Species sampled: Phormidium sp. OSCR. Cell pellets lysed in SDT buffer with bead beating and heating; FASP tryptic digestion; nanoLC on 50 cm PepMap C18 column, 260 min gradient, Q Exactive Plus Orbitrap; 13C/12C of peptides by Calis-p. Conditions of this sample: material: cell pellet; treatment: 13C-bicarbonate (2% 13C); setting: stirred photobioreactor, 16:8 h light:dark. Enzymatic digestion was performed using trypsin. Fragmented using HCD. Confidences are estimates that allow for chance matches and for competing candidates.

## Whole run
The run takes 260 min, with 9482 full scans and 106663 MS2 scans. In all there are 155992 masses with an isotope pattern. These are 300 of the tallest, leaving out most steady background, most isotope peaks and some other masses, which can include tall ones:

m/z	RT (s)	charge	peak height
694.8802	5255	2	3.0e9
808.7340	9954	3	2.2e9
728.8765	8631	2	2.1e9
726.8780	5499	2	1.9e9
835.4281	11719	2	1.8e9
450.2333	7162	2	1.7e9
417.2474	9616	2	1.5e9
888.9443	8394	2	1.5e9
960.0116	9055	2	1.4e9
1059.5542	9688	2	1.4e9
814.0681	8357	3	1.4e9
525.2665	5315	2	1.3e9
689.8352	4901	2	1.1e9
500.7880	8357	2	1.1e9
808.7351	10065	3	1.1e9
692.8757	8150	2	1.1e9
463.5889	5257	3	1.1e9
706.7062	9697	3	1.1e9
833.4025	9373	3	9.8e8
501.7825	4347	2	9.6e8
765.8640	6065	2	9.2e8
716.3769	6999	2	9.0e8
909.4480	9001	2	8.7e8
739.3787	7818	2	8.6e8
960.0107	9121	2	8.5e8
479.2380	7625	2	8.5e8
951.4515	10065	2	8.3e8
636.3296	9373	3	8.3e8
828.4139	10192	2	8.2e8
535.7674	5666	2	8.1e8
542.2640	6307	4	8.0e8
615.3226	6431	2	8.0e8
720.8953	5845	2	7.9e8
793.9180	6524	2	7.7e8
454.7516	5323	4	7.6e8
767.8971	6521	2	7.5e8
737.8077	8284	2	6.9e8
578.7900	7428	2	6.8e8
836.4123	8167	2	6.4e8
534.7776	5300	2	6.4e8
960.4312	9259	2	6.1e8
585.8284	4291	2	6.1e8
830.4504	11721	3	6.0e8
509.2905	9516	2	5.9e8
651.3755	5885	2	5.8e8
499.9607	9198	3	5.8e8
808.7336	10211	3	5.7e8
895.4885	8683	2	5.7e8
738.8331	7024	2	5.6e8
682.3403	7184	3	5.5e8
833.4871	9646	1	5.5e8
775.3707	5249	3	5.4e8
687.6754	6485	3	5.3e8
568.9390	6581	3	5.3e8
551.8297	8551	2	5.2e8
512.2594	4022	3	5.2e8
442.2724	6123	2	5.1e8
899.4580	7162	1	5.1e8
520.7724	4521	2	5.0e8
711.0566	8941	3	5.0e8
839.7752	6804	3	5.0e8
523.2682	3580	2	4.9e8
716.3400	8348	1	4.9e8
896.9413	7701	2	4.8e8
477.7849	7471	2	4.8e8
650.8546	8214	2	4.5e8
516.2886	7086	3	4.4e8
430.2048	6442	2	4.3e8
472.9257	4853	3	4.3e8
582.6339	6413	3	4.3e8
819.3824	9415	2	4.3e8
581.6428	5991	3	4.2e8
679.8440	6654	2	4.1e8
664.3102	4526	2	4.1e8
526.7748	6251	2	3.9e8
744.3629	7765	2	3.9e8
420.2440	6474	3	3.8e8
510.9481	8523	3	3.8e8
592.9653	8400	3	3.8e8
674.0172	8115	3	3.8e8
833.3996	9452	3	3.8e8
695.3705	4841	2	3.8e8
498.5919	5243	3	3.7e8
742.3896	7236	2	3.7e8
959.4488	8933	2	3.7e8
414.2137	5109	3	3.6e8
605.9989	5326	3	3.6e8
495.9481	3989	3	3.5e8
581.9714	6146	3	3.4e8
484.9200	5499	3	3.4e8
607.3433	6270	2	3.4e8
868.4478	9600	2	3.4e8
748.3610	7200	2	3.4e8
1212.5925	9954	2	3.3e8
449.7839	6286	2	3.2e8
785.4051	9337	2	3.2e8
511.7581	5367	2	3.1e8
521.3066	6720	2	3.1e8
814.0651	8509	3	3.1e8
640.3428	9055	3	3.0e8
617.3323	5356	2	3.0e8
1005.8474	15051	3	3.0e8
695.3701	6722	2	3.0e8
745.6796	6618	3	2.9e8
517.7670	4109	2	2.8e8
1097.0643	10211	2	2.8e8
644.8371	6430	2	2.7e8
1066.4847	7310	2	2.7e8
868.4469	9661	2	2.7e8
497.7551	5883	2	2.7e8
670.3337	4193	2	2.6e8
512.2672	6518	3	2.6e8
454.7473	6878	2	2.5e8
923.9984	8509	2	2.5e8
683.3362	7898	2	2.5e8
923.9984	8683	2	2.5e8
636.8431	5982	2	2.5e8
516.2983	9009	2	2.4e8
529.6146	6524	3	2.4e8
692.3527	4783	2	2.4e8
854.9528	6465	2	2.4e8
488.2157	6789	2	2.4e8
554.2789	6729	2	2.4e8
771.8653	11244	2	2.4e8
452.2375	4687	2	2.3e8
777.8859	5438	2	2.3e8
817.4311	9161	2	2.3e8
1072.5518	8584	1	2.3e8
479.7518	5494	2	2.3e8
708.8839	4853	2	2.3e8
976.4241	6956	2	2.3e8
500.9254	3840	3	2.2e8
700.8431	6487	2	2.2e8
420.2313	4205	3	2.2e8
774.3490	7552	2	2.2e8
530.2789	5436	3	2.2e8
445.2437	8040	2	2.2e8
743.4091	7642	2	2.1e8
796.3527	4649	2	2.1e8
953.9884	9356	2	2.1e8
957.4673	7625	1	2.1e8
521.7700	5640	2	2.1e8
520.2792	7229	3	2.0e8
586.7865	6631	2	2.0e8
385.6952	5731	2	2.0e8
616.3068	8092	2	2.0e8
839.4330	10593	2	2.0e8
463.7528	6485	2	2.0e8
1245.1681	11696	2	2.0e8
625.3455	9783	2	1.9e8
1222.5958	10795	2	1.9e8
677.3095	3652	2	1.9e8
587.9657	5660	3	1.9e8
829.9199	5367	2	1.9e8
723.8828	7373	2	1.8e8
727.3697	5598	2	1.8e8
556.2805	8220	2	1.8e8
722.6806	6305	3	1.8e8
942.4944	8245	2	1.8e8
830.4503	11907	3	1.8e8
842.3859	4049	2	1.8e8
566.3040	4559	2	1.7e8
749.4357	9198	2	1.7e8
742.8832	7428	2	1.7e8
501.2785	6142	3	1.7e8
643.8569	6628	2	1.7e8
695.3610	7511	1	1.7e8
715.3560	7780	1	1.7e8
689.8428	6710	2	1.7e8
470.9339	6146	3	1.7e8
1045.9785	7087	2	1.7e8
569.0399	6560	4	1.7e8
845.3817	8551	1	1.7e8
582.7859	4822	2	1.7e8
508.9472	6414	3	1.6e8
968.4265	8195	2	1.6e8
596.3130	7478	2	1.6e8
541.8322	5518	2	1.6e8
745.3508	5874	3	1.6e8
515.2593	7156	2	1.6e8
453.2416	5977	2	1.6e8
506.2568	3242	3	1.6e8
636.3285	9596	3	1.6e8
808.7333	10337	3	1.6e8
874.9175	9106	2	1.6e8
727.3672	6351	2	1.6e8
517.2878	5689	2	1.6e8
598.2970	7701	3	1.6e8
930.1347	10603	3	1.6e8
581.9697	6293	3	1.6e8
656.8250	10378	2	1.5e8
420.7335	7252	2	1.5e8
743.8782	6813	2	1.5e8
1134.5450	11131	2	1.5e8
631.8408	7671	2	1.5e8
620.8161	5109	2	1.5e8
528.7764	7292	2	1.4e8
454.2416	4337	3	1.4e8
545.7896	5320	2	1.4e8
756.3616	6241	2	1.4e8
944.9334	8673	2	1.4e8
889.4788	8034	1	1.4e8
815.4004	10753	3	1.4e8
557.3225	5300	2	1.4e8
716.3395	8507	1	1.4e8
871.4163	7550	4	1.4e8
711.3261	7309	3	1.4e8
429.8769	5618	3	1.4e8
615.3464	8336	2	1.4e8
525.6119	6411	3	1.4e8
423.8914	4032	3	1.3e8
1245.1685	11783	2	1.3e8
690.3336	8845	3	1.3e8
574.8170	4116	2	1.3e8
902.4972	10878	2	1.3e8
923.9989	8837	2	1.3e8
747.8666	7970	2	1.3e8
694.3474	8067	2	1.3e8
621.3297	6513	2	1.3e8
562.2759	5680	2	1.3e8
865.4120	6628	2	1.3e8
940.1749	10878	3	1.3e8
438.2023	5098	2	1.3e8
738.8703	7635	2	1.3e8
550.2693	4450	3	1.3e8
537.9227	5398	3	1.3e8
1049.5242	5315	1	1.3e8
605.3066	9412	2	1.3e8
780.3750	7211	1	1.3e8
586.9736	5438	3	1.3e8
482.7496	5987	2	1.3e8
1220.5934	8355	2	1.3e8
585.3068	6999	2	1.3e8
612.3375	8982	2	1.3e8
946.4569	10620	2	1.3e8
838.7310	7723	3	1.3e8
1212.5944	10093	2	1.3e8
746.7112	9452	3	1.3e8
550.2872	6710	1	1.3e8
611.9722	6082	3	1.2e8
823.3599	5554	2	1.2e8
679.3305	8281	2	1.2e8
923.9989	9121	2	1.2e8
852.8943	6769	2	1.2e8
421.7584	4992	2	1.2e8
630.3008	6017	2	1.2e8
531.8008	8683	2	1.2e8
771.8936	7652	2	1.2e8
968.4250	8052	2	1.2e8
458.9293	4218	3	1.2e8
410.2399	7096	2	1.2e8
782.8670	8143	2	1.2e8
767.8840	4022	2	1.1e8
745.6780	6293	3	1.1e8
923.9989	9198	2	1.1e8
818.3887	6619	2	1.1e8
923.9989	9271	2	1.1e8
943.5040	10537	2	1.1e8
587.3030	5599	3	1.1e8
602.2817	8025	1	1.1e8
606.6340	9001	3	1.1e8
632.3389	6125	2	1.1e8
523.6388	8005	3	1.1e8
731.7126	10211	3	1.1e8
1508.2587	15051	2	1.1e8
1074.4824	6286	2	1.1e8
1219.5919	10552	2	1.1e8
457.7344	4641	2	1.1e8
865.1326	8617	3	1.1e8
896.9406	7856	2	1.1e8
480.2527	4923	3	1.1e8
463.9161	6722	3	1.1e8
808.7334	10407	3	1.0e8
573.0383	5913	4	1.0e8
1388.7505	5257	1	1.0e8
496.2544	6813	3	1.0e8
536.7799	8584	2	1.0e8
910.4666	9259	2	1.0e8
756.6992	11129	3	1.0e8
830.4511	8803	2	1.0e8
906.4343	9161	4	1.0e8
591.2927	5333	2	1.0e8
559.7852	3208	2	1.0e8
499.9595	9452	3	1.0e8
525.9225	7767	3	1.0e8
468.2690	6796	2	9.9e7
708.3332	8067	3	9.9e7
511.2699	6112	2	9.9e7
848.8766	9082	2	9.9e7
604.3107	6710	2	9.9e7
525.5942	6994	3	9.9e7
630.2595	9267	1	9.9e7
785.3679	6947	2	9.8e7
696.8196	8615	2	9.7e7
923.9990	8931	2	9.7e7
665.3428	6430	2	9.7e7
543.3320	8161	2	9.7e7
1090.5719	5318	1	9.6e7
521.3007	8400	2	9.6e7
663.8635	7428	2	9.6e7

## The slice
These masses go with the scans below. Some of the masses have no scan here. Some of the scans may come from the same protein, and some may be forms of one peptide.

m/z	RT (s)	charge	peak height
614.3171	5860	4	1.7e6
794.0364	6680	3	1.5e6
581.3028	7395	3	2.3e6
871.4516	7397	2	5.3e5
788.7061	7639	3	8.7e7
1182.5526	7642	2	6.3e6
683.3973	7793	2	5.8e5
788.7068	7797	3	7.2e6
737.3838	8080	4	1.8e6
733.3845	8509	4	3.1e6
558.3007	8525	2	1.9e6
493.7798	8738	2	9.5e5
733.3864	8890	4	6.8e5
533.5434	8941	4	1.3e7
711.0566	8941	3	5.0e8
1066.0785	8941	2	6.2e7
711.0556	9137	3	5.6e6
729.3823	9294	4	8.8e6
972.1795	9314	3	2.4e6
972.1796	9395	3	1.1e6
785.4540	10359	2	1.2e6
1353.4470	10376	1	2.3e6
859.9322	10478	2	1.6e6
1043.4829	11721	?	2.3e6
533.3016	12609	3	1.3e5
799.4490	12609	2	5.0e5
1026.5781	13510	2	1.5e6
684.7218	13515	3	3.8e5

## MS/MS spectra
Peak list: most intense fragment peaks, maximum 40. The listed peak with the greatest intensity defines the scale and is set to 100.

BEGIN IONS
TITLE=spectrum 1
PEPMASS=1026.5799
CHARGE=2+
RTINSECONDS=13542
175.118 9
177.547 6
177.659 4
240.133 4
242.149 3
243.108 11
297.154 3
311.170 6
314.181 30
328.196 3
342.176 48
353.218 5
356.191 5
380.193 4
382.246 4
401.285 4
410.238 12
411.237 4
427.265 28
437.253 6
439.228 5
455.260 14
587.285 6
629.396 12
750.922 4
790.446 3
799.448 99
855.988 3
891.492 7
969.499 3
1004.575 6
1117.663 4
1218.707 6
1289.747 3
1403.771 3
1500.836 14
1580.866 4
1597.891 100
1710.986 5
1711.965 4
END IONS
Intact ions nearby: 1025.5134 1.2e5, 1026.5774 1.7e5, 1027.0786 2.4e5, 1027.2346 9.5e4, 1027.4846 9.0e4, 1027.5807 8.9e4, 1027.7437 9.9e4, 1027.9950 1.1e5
Best hit: GAGGVIPPNATLIFDVELLR [95%]; alternatively GAGGVIPPNATLLFDVELLR [5%]
The I/L forms fit the peaks equally well.
Peak identities under the best match:
- 175.118: y1
- 401.285: y3
- 629.396: y5
- 891.492: y7
- 1004.575: y8
- 1117.663: y9
- 1218.707: y10
- 1289.747: y11
- 1500.836: y13
- 750.922: y13 2+
- 1597.891: y14
- 799.448: y14 2+
- 1710.986: y15
- 855.988: y15 2+
- 243.108: b4
- 342.176: b5
- 455.260: b6
- 1580.866: y14-NH3
- 790.446: y14-H2O 2+
- 437.253: b6-H2O
- 314.181: a5
- 427.265: a6
- 380.193: internal-PPNA

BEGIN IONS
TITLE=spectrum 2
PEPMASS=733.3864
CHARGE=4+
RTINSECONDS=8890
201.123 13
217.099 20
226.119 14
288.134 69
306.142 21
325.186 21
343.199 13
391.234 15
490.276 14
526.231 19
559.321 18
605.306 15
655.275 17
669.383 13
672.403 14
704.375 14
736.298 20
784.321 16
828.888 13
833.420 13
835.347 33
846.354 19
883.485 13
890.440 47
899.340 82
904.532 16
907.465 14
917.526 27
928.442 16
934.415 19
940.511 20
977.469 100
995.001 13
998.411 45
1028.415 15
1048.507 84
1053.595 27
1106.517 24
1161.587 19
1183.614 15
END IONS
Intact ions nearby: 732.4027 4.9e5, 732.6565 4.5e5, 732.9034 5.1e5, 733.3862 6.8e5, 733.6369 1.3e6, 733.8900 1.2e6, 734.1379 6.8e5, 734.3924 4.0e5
Best hit: LKQEGIDVGLINKPTLNVVDEEMM(+15.99)TK [55%]; alternatively LKQEGIDVGLINKPTLNVVDEEM(+15.99)MTK [35%]
Same sequence; the site is what is uncertain.
Peak identities under the best match:
- 526.231: y4
- 655.275: y5
- 784.321: y6
- 899.340: y7
- 998.411: y8
- 669.383: b6
- 883.485: b8
- 940.511: b9
- 1053.595: b10
- 917.526: b17 2+
- 835.347: y7-CH4SO
- 934.415: y8-CH4SO

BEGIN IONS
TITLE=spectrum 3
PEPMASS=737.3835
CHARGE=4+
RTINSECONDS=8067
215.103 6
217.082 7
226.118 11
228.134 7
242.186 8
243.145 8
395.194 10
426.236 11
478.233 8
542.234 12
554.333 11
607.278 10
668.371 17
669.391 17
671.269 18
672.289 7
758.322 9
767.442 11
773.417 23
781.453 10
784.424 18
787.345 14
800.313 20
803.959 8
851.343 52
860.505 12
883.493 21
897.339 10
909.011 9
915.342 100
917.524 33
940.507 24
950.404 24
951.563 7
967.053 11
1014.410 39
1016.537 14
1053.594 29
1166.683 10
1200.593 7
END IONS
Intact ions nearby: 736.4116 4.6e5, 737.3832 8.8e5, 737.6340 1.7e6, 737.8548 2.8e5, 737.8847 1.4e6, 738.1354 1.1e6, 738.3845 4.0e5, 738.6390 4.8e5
Best hit: LKQEGIDVGLINKPTLNVVDEEM(+15.99)M(+15.99)TK [99%]
Peak identities:
- 395.194: y3
- 542.234: y4
- 671.269: y5
- 800.313: y6
- 915.342: y7
- 1014.410: y8
- 242.186: b2
- 669.391: b6
- 784.424: b7
- 883.493: b8
- 940.507: b9
- 1053.594: b10
- 1166.683: b11
- 803.959: b15 2+
- 860.505: b16 2+
- 917.524: b17 2+
- 967.053: b18 2+
- 478.233: y4-CH4SO
- 607.278: y5-CH4SO
- 851.343: y7-CH4SO
- 897.339: y7-H2O
- 909.011: b17-NH3 2+
- 215.103: internal-DV
- 228.134: internal-IN
- 243.145: internal-NK
- 426.236: internal-PTLN

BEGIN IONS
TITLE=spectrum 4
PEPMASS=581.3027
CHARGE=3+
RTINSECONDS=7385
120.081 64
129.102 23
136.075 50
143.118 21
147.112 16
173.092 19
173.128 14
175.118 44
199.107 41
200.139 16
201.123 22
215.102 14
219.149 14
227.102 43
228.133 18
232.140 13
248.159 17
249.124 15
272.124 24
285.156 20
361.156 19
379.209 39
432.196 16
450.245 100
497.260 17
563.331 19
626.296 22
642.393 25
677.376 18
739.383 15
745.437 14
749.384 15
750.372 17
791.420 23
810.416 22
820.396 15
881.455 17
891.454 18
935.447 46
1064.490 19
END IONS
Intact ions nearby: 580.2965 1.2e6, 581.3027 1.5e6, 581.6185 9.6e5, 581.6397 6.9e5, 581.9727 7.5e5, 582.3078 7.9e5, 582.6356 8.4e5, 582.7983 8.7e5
Best hit: DGVIQHSTINNLAFGR [98%]
Peak identities:
- 175.118: y1
- 232.140: y2
- 379.209: y3
- 450.245: y4
- 563.331: y5
- 677.376: y6
- 791.420: y7
- 272.124: b3
- 820.396: b8-H2O
- 120.081: immonium F

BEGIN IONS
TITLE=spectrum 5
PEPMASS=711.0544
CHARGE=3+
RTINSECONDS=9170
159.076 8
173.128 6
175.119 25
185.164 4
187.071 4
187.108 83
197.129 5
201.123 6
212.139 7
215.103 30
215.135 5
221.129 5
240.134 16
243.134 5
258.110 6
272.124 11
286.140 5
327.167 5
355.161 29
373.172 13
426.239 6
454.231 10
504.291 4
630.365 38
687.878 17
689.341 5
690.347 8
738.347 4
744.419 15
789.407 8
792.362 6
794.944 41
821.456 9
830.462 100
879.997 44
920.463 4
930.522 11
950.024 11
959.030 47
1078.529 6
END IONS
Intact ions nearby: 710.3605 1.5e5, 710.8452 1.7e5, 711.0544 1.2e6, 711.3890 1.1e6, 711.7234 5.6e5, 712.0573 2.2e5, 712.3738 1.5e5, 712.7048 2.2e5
Best hit: no confident match

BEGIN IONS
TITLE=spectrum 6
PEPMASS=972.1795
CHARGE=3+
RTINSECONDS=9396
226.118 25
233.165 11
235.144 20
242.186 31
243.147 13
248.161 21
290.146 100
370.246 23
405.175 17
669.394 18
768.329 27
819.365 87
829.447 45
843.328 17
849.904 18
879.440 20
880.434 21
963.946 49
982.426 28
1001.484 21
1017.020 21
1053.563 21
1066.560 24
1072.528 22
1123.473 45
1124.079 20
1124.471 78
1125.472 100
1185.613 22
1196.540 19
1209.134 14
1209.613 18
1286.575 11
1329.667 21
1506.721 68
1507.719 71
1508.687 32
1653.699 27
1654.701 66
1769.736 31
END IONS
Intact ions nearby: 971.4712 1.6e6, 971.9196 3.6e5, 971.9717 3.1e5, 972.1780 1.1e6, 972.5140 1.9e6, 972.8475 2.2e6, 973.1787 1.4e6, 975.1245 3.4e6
Compared with scan 3, the neutral mass is about 31.99 Da lighter. Shared peaks include scan 3's b2 and b6. Moved by the same mass: scan 3's y6 to 768.329, y8 to 982.426.
Best hit: LKQEGIDVGLINKPTLNVVDEEMMTK [90%]
Peak identities:
- 248.161: y2
- 768.329: y6
- 982.426: y8
- 1506.721: y13
- 242.186: b2
- 370.246: b3
- 669.394: b6
- 1507.719: y13 M+1

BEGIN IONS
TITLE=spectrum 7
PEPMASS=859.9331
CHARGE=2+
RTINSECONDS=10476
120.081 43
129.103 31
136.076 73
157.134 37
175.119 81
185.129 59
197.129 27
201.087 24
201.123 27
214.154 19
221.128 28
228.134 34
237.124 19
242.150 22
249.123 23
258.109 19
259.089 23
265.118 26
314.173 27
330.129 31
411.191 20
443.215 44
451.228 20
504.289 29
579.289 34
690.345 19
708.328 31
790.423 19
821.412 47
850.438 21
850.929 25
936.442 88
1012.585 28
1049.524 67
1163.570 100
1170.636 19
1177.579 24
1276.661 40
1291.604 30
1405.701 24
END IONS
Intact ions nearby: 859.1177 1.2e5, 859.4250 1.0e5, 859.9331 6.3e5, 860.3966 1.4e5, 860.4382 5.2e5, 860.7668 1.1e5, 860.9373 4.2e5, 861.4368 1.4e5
Best hit: IAEELNLDLEQFER [99%]
Peak identities:
- 175.119: y1
- 451.228: y3
- 579.289: y4
- 708.328: y5
- 821.412: y6
- 936.442: y7
- 1049.524: y8
- 1163.570: y9
- 1276.661: y10
- 1405.701: y11
- 185.129: b2
- 314.173: b3
- 443.215: b4
- 157.134: a2
- 850.929: parent-H2O 2+
- 201.087: internal-AE
- 228.134: internal-LN
- 258.109: internal-EQ
- 330.129: internal-AEE
- 120.081: immonium F

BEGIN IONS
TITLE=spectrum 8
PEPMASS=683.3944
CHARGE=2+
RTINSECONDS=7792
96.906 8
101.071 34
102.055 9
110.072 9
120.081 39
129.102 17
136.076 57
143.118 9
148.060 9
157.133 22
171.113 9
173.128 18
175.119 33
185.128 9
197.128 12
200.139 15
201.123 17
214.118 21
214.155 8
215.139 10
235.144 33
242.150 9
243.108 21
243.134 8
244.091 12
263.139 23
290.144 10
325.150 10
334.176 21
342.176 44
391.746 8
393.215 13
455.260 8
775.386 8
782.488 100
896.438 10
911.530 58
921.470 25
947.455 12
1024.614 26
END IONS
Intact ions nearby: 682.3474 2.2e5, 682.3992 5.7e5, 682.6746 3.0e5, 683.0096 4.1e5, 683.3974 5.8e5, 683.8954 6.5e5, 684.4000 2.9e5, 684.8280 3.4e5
Best hit: VNQIEPALNVIR [90%]
Peak identities:
- 175.119: y1
- 782.488: y7
- 391.746: y7 2+
- 911.530: y8
- 1024.614: y9
- 214.118: b2
- 342.176: b3
- 455.260: b4
- 325.150: b3-NH3
- 101.071: immonium Q
- 102.055: immonium E

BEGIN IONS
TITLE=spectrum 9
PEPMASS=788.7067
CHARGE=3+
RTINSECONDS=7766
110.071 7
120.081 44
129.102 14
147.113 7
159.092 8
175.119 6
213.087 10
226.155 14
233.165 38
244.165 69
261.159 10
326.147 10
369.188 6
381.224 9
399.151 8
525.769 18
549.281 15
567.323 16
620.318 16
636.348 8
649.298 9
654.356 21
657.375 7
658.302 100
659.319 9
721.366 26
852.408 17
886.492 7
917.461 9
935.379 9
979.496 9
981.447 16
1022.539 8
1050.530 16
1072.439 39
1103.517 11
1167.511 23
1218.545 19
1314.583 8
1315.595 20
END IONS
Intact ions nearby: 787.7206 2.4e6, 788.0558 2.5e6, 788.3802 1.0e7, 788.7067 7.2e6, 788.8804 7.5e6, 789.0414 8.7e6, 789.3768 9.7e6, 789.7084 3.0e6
Best hit: RPDVVSPGGNAFGEEMTATC(+57.02)LR [99%]
Peak identities:
- 175.119: y1
- 549.281: y4
- 620.318: y5
- 721.366: y6
- 852.408: y7
- 981.447: y8
- 1167.511: y10
- 1314.583: y11
- 369.188: b3
- 567.323: b5
- 654.356: b6
- 979.496: b10
- 1050.530: b11
- 525.769: b11 2+
- 636.348: b6-H2O
- 1022.539: a11
- 326.147: internal-PGGN
- 120.081: immonium F

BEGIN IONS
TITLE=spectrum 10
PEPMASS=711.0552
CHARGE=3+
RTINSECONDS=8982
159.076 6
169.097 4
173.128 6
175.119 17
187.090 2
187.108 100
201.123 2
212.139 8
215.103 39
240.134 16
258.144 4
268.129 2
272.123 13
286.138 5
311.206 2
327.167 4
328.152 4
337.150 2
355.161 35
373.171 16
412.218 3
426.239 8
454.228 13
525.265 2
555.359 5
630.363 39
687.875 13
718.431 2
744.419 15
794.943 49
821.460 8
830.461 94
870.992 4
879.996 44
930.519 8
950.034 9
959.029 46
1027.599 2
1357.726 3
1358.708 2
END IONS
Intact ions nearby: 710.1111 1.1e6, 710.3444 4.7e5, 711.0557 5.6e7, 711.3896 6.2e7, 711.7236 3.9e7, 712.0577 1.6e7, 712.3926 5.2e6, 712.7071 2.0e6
Best hit: no confident match

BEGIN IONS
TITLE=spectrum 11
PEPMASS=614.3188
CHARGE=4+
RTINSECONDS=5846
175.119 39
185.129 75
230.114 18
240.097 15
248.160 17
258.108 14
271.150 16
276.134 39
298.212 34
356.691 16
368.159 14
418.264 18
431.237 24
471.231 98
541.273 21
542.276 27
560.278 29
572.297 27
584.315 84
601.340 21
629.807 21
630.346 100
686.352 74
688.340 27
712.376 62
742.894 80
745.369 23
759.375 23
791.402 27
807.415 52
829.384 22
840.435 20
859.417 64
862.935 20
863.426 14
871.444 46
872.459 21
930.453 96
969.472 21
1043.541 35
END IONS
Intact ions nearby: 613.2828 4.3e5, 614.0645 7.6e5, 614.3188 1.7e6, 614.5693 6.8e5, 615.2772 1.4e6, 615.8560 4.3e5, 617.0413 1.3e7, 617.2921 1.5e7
Best hit: NRAELQQELIDRDIAQEQQR as its M+1 isotope [99%]
Peak identities:
- 175.119: y1
- 431.237: y3
- 560.278: y4
- 688.340: y5
- 759.375: y6
- 872.459: y7
- 572.297: y9 2+
- 629.807: y10 2+
- 686.352: y11 2+
- 742.894: y12 2+
- 807.415: y13 2+
- 871.444: y14 2+
- 271.150: b2
- 471.231: b4
- 584.315: b5
- 712.376: b6
- 356.691: b6 2+
- 840.435: b7
- 969.472: b8
- 791.402: b13 2+
- 862.935: y14-NH3 2+
- 185.129: internal-IA
- 230.114: internal-QE-CO
- 240.097: internal-QE-H2O
- 258.108: internal-QE

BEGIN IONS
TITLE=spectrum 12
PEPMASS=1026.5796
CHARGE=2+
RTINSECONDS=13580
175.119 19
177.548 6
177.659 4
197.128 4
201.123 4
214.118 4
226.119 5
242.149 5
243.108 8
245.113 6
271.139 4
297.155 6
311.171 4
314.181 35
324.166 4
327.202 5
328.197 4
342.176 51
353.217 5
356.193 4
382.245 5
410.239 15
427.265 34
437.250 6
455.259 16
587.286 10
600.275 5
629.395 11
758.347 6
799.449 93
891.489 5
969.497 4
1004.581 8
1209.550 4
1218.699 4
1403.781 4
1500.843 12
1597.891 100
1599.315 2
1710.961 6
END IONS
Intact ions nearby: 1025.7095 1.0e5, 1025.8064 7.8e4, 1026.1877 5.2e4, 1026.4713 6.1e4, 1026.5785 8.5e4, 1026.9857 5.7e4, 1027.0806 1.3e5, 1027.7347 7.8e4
The same precursor as scan 1. Recurring here: that scan's y5, y7, y8, y10, y13, y14, y14 2+ and y15.
Best hit: GAGGVIPPNATLIFDVELLR [95%]; alternatively GAGGVIPPNATLLFDVELLR [5%]
The I/L forms fit the peaks equally well.
Peak identities under the best match:
- 175.119: y1
- 629.395: y5
- 891.489: y7
- 1004.581: y8
- 1218.699: y10
- 1403.781: y12
- 1500.843: y13
- 1597.891: y14
- 799.449: y14 2+
- 1710.961: y15
- 243.108: b4
- 342.176: b5
- 455.259: b6
- 324.166: b5-H2O
- 437.250: b6-H2O
- 314.181: a5
- 427.265: a6
- 214.118: internal-GGV
- 327.202: internal-GGVI

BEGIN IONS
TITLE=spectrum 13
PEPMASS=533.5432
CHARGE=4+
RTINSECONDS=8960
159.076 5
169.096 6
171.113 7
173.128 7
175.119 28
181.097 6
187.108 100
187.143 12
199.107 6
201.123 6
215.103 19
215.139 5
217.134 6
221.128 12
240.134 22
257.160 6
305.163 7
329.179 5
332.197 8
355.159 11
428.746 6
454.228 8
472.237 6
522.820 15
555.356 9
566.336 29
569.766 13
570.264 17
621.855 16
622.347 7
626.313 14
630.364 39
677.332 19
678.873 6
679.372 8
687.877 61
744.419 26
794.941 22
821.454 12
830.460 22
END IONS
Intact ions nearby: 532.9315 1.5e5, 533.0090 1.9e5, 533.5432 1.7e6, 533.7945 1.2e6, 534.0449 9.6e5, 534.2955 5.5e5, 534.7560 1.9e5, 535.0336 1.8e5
Best hit: unidentified

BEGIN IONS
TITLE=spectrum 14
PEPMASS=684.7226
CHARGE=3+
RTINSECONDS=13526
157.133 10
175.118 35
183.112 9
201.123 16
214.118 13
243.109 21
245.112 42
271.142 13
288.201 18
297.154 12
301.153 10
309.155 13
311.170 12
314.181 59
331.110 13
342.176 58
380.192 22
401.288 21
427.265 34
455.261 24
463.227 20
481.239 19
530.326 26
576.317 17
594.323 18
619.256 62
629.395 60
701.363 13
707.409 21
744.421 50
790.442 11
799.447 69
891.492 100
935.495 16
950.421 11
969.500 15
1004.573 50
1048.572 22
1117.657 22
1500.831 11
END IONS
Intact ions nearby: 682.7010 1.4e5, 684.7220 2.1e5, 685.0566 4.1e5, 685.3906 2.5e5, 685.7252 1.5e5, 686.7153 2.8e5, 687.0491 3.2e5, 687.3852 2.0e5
The same neutral mass as scan 1, in a different charge state and at about the same time. Shared peaks include scan 1's y1, y3, y5, y7, y8, y9, y13 and y14 2+.
Best hit: GAGGVIPPNATLIFDVELLR [95%]; alternatively GAGGVIPPNATLLFDVELLR [5%]
The I/L forms fit the peaks equally well.
Peak identities under the best match:
- 175.118: y1
- 288.201: y2
- 401.288: y3
- 530.326: y4
- 629.395: y5
- 744.421: y6
- 891.492: y7
- 1004.573: y8
- 1117.657: y9
- 1500.831: y13
- 799.447: y14 2+
- 243.109: b4
- 342.176: b5
- 455.261: b6
- 935.495: b11
- 1048.572: b12
- 790.442: y14-H2O 2+
- 314.181: a5
- 427.265: a6
- 214.118: internal-GGV
- 309.155: internal-PPN
- 380.192: internal-PPNA
- 481.239: internal-PPNAT
- 594.323: internal-PPNATL

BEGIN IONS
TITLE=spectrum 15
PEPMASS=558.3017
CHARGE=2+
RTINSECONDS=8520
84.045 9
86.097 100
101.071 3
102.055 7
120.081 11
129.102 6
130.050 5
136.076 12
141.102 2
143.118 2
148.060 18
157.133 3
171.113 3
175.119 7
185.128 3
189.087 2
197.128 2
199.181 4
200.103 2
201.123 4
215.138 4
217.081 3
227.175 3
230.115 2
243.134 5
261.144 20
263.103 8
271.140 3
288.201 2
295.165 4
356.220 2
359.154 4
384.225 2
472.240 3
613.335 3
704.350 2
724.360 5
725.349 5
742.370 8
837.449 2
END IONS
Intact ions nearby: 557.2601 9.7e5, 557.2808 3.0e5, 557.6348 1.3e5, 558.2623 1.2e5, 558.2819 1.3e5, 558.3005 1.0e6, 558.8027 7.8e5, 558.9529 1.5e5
Best hit: QAAITQEILE [80%]; alternatively QAAITQELLE [15%]
The I/L forms fit the peaks equally well.
Peak identities under the best match:
- 148.060: y1
- 261.144: y2
- 200.103: b2
- 271.140: b3
- 384.225: b4
- 613.335: b6
- 742.370: b7
- 130.050: y1-H2O
- 243.134: y2-H2O
- 356.220: y3-H2O
- 724.360: b7-H2O
- 725.349: b7-NH3
- 837.449: b8-H2O
- 101.071: a1
- 157.133: internal-AI-CO
- 185.128: internal-AI
- 197.128: internal-IT-H2O
- 199.181: internal-IL-CO
- 215.138: internal-IT
- 227.175: internal-IL
- 230.115: internal-TQ
- 359.154: internal-TQE
- 472.240: internal-ITQE
- 84.045: immonium E-H2O
- 86.097: immonium L/I
- 102.055: immonium E

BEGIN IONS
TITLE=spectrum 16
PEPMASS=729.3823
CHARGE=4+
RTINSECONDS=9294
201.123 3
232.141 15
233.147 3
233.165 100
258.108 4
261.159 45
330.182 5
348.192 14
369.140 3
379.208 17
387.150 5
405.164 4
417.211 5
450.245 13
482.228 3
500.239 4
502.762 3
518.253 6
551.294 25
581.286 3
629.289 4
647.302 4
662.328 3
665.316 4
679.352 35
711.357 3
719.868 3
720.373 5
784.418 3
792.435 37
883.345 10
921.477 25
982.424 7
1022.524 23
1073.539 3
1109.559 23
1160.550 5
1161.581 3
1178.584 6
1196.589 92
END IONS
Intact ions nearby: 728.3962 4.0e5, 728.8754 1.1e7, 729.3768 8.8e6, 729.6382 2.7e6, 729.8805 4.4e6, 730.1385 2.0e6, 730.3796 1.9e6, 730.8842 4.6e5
Compared with scan 3, this peptide measures about 32.00 Da lighter. Recurring here: scan 3's b7. Shifted by that mass: scan 3's y7 to 883.345, y8 to 982.424.
Best hit: LKQEGIDVGLINKPTLNVVDEEMMTK [60%]
Peak identities:
- 379.208: y3
- 883.345: y7
- 982.424: y8
- 784.418: b7
Likely interfering peptide: FLSSTEIQTAFGR/2 at m/z 728.88, with y2 232.141, b2 261.159, b3 348.192, y4 450.245, y5 551.294, b6 665.316, y6 679.352, y7 792.435, y8 921.477, y9 1022.524, y10 1109.559, y11 1196.589

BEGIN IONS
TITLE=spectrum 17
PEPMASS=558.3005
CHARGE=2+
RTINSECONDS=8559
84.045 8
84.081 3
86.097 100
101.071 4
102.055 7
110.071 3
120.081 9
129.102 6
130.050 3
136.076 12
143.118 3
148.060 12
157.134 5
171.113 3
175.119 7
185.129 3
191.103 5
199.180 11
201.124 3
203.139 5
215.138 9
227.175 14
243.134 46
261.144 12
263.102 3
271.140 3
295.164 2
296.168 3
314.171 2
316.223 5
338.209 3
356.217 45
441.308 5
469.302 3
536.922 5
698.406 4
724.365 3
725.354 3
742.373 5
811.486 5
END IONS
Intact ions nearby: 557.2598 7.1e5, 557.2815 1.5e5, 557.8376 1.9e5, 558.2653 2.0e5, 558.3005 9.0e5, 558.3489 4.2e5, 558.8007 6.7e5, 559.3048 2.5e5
Best hit: QAAITQEILE [40%]; alternatively QAAITQELLE [10%]
The I/L forms fit the peaks equally well.
Peak identities under the best match:
- 148.060: y1
- 261.144: y2
- 271.140: b3
- 742.373: b7
- 130.050: y1-H2O
- 243.134: y2-H2O
- 356.217: y3-H2O
- 724.365: b7-H2O
- 725.354: b7-NH3
- 101.071: a1
- 157.134: internal-AI-CO
- 185.129: internal-AI
- 199.180: internal-IL-CO
- 215.138: internal-IT
- 227.175: internal-IL
- 84.045: immonium E-H2O
- 86.097: immonium L/I
- 102.055: immonium E

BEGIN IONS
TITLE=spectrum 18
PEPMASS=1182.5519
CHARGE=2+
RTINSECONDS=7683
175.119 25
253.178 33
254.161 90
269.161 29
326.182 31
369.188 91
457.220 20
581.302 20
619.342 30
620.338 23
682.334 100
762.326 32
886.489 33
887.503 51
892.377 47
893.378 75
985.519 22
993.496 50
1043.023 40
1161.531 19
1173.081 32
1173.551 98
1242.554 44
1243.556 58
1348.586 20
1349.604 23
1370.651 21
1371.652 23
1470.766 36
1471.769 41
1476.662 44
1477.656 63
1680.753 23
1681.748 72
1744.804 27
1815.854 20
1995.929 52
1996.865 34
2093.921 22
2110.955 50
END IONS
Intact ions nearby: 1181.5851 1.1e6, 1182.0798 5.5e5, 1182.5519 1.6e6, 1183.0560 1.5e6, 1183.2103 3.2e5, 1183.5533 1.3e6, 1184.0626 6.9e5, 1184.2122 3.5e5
Best hit: RPDVVSPGGNAFGEEMTATC(+57.02)LR [60%]
Peak identities:
- 175.119: y1
- 1995.929: y19
- 2110.955: y20
- 254.161: b2
- 369.188: b3
- 1744.804: b17
- 1815.854: b18
- 2093.921: y20-NH3
- 1173.551: parent-H2O 2+

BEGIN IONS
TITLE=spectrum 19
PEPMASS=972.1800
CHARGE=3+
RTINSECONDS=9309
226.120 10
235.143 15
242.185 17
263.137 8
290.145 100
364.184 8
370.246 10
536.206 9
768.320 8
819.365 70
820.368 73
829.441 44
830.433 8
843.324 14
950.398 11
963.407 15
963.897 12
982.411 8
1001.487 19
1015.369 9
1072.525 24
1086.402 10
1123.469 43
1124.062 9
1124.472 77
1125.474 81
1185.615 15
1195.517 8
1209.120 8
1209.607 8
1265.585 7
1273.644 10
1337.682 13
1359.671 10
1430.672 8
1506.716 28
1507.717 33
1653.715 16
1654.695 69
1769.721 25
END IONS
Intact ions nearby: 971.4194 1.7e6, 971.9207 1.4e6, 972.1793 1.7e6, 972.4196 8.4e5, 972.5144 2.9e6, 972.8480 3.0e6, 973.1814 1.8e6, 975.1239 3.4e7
Same precursor as scan 6. Recurring here: scan 6's b2, b3, y6, y8 and y13.
Best hit: LKQEGIDVGLINKPTLNVVDEEMMTK [60%]
Peak identities:
- 768.320: y6
- 982.411: y8
- 1195.517: y10
- 1506.716: y13
- 242.185: b2
- 370.246: b3
- 1507.717: y13 M+1

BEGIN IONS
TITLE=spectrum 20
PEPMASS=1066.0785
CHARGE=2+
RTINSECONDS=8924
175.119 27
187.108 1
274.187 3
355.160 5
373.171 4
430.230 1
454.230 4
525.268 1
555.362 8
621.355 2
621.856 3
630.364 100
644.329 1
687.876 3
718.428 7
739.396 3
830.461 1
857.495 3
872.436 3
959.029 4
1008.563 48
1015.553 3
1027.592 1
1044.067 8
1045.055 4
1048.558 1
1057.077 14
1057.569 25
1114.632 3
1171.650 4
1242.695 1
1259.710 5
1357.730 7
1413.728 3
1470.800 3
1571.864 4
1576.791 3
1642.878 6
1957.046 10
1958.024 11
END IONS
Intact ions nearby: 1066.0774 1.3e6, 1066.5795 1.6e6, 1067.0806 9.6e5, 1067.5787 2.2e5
Best hit: no reliable match

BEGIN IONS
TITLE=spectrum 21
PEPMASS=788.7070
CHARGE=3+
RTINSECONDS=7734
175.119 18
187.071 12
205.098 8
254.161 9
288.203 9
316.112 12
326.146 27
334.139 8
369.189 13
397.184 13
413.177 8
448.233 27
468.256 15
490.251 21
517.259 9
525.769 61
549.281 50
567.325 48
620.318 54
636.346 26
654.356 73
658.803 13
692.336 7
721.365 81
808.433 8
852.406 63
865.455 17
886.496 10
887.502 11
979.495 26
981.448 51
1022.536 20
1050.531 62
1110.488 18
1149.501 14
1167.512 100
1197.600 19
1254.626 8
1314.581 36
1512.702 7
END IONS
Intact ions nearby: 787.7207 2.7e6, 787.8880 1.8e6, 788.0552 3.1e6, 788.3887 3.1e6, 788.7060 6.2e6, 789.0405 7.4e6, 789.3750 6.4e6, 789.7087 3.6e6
The same precursor as scan 9. The peaks in common include that scan's y1, y4, y5, y6, y7, y8, y10 and y11.
Best hit: RPDVVSPGGNAFGEEMTATC(+57.02)LR [99%]
Peak identities:
- 175.119: y1
- 288.203: y2
- 448.233: y3
- 549.281: y4
- 620.318: y5
- 721.365: y6
- 852.406: y7
- 981.448: y8
- 1110.488: y9
- 1167.512: y10
- 1314.581: y11
- 254.161: b2
- 369.189: b3
- 468.256: b4
- 567.325: b5
- 654.356: b6
- 808.433: b8
- 865.455: b9
- 979.495: b10
- 490.251: b10 2+
- 1050.531: b11
- 525.769: b11 2+
- 1197.600: b12
- 1254.626: b13
- 692.336: b14 2+
- 1512.702: b15
- 1149.501: y10-H2O
- 636.346: b6-H2O
- 517.259: b11-NH3 2+
- 1022.536: a11
- 187.071: internal-GE
- 205.098: internal-FG
- 316.112: internal-GEE
- 326.146: internal-PGGN
- 334.139: internal-FGE
- 397.184: internal-PGGNA

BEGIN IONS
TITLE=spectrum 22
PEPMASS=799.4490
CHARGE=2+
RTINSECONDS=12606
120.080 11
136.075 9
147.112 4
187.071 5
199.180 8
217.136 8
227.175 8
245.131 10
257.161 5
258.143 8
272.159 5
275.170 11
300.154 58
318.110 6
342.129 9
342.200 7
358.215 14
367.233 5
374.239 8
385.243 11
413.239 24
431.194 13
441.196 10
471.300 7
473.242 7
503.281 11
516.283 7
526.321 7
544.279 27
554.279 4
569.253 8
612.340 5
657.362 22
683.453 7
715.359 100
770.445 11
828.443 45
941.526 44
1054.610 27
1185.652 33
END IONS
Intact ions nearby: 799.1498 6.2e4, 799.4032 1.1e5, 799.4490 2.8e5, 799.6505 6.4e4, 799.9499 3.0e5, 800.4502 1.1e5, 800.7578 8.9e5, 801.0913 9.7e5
Best hit: ADLIMILLPDEVQK [99%]
Peak identities:
- 147.112: y1
- 275.170: y2
- 374.239: y3
- 503.281: y4
- 715.359: y6
- 828.443: y7
- 941.526: y8
- 1054.610: y9
- 1185.652: y10
- 187.071: b2
- 300.154: b3
- 413.239: b4
- 544.279: b5
- 657.362: b6
- 770.445: b7
- 257.161: y2-H2O
- 258.143: y2-NH3
- 272.159: a3
- 385.243: a4
- 516.283: a5
- 199.180: internal-LI-CO
- 217.136: internal-IM-CO
- 227.175: internal-LI
- 245.131: internal-IM
- 342.129: internal-PDE
- 342.200: internal-DLI
- 358.215: internal-LIM
- 441.196: internal-PDEV
- 471.300: internal-LIMI
- 473.242: internal-DLIM
- 569.253: internal-PDEVQ

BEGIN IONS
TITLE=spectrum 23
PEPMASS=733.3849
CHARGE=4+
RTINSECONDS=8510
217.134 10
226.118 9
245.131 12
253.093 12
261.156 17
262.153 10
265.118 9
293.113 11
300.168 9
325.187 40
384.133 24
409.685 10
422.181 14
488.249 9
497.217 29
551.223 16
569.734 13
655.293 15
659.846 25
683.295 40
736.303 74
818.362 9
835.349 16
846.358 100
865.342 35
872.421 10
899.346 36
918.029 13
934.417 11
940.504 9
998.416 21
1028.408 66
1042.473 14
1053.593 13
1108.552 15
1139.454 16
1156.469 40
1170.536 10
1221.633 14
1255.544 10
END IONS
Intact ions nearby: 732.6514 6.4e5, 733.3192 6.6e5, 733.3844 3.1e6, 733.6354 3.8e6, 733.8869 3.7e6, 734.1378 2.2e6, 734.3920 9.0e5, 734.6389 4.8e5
Best hit: LKQEGIDVGLINKPTLNVVDEEM(+15.99)MTK [35%]; alternatively LKQEGIDVGLINKPTLNVVDEEMM(+15.99)TK [25%]
Same sequence; the site is what is uncertain.
Peak identities under the best match:
- 899.346: y7
- 998.416: y8
- 940.504: b9
- 1053.593: b10
- 835.349: y7-CH4SO
- 934.417: y8-CH4SO

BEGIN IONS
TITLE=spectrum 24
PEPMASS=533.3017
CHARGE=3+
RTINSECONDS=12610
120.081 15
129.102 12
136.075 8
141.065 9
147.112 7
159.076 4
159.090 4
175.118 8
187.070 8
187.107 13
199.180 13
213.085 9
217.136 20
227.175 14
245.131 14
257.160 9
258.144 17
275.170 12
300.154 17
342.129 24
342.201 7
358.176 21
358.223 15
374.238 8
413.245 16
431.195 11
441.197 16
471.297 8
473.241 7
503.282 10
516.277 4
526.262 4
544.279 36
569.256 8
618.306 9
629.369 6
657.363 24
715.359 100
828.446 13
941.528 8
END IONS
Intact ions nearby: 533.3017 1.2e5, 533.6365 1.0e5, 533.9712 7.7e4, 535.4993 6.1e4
The same neutral mass as scan 22, in a different charge state and at about the same time. The peaks in common include scan 22's b6, y1, y2, y3, y4, y6, y7 and y8.
Best hit: ADLIMILLPDEVQK [99%]
Peak identities:
- 147.112: y1
- 275.170: y2
- 374.238: y3
- 503.282: y4
- 618.306: y5
- 715.359: y6
- 828.446: y7
- 941.528: y8
- 187.070: b2
- 300.154: b3
- 544.279: b5
- 657.363: b6
- 129.102: y1-H2O
- 257.160: y2-H2O
- 258.144: y2-NH3
- 526.262: b5-H2O
- 159.076: a2
- 629.369: a6
- 199.180: internal-LI-CO
- 213.085: internal-PD
- 217.136: internal-IM-CO
- 227.175: internal-LI
- 245.131: internal-IM
- 342.129: internal-PDE
- 342.201: internal-DLI
- 441.197: internal-PDEV
- 471.297: internal-LIMI
- 473.241: internal-DLIM
- 569.256: internal-PDEVQ

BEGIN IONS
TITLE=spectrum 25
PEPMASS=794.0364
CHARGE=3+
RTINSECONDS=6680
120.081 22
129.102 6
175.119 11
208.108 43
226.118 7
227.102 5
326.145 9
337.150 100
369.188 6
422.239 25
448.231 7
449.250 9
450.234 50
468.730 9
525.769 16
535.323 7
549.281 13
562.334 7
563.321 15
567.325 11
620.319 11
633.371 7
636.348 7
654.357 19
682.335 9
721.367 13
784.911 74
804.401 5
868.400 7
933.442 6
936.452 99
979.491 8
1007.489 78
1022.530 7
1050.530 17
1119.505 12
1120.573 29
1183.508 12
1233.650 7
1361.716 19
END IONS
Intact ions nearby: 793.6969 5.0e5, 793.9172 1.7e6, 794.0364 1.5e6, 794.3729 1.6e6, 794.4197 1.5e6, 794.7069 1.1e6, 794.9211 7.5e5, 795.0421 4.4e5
Compared with scan 21, this peptide measures about 15.99 Da heavier. The peaks in common include scan 21's b10, b11, b11 2+, y1, y3, y4, y5 and y6. Shifted by that mass: that scan's y7 to 868.400, y10 to 1183.508.
Best hit: RPDVVSPGGNAFGEEM(+15.99)TATC(+57.02)LR [99%]
Peak identities:
- 175.119: y1
- 448.231: y3
- 549.281: y4
- 620.319: y5
- 721.367: y6
- 868.400: y7
- 1183.508: y10
- 369.188: b3
- 567.325: b5
- 654.357: b6
- 979.491: b10
- 1050.530: b11
- 525.769: b11 2+
- 804.401: y7-CH4SO
- 933.442: y8-CH4SO
- 1119.505: y10-CH4SO
- 226.118: b4-NH3 2+
- 636.348: b6-H2O
- 1022.530: a11
- 326.145: internal-PGGN
- 120.081: immonium F

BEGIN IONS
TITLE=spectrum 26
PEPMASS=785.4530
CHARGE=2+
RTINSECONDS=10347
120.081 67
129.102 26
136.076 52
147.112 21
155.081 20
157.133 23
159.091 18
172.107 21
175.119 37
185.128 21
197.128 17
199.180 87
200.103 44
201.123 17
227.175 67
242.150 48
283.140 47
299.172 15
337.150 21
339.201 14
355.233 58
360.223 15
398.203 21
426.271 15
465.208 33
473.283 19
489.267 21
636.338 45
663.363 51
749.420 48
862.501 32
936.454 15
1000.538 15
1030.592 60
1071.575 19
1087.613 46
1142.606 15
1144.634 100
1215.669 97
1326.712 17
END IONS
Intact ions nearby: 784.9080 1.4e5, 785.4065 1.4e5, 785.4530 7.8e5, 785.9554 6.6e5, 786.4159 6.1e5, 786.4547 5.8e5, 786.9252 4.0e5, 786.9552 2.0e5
Best hit: LLQAGGPALLFENVK [99%]
Peak identities:
- 147.112: y1
- 360.223: y3
- 489.267: y4
- 636.338: y5
- 749.420: y6
- 862.501: y7
- 1030.592: y9
- 1087.613: y10
- 1144.634: y11
- 1215.669: y12
- 227.175: b2
- 355.233: b3
- 426.271: b4
- 129.102: y1-H2O
- 1326.712: y13-NH3
- 663.363: y13-H2O 2+
- 199.180: a2
- 155.081: internal-GP
- 157.133: internal-AL-CO
- 172.107: internal-QA-CO
- 185.128: internal-AL
- 200.103: internal-QA
- 242.150: internal-LQ
- 283.140: internal-AGGP
- 339.201: internal-GPAL
- 120.081: immonium F

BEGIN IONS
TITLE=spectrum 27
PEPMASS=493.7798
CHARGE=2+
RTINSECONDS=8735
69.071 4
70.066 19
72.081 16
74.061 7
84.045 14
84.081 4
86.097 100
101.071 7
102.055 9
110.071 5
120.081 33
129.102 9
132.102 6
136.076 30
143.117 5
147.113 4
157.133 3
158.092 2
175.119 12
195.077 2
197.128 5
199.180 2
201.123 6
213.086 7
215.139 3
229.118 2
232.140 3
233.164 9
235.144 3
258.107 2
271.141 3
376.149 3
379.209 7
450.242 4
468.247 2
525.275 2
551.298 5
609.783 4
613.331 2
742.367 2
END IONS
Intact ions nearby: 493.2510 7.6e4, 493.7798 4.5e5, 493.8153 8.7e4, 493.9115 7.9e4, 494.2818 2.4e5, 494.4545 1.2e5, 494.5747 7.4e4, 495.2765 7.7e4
Best hit: QAAITQEIL [40%]; alternatively QAAITQELL [10%]
The I/L forms fit the peaks equally well.
Peak identities under the best match:
- 132.102: y1
- 271.141: b3
- 613.331: b6
- 742.367: b7
- 468.247: b5-NH3
- 101.071: a1
- 74.061: immonium T
- 84.045: immonium E-H2O
- 86.097: immonium L/I
- 102.055: immonium E

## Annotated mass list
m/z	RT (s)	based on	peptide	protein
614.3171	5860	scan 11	NRAELQQELIDRDIAQEQQR as its M+1 isotope	-
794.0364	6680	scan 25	RPDVVSPGGNAFGEEM(+15.99)TATC(+57.02)LR	-
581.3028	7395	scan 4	DGVIQHSTINNLAFGR	-
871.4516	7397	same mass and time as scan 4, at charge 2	DGVIQHSTINNLAFGR	-
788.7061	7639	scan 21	RPDVVSPGGNAFGEEMTATC(+57.02)LR	-
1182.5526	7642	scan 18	RPDVVSPGGNAFGEEMTATC(+57.02)LR (uncertain)	-
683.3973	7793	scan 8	VNQIEPALNVIR	-
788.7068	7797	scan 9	RPDVVSPGGNAFGEEMTATC(+57.02)LR	-
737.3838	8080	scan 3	LKQEGIDVGLINKPTLNVVDEEM(+15.99)M(+15.99)TK	-
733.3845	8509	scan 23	LKQEGIDVGLINKPTLNVVDEEM(+15.99)MTK (only a guess)	-
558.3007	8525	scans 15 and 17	QAAITQEILE (I or L uncertain)	atpG
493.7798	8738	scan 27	QAAITQEIL (only a guess)	atpG, if the peptide is right
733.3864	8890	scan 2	LKQEGIDVGLINKPTLNVVDEEMM(+15.99)TK (site uncertain)	-
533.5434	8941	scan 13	unknown	-
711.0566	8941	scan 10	unknown	-
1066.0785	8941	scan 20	unknown	-
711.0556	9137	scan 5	unknown	-
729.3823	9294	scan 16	LKQEGIDVGLINKPTLNVVDEEMMTK (uncertain)	-
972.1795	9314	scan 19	LKQEGIDVGLINKPTLNVVDEEMMTK (uncertain)	-
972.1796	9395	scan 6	LKQEGIDVGLINKPTLNVVDEEMMTK	-
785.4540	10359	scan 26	LLQAGGPALLFENVK	-
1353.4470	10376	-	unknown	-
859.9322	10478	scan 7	IAEELNLDLEQFER	-
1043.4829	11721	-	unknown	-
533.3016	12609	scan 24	ADLIMILLPDEVQK	-
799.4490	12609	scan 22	ADLIMILLPDEVQK	-
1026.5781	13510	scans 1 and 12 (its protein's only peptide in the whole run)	GAGGVIPPNATLIFDVELLR	Peptidyl-prolyl cis-trans isomerase (A0A1U7J2V2) (rests on one peptide)
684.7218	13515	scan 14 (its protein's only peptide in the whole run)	GAGGVIPPNATLIFDVELLR	Peptidyl-prolyl cis-trans isomerase (A0A1U7J2V2) (rests on one peptide)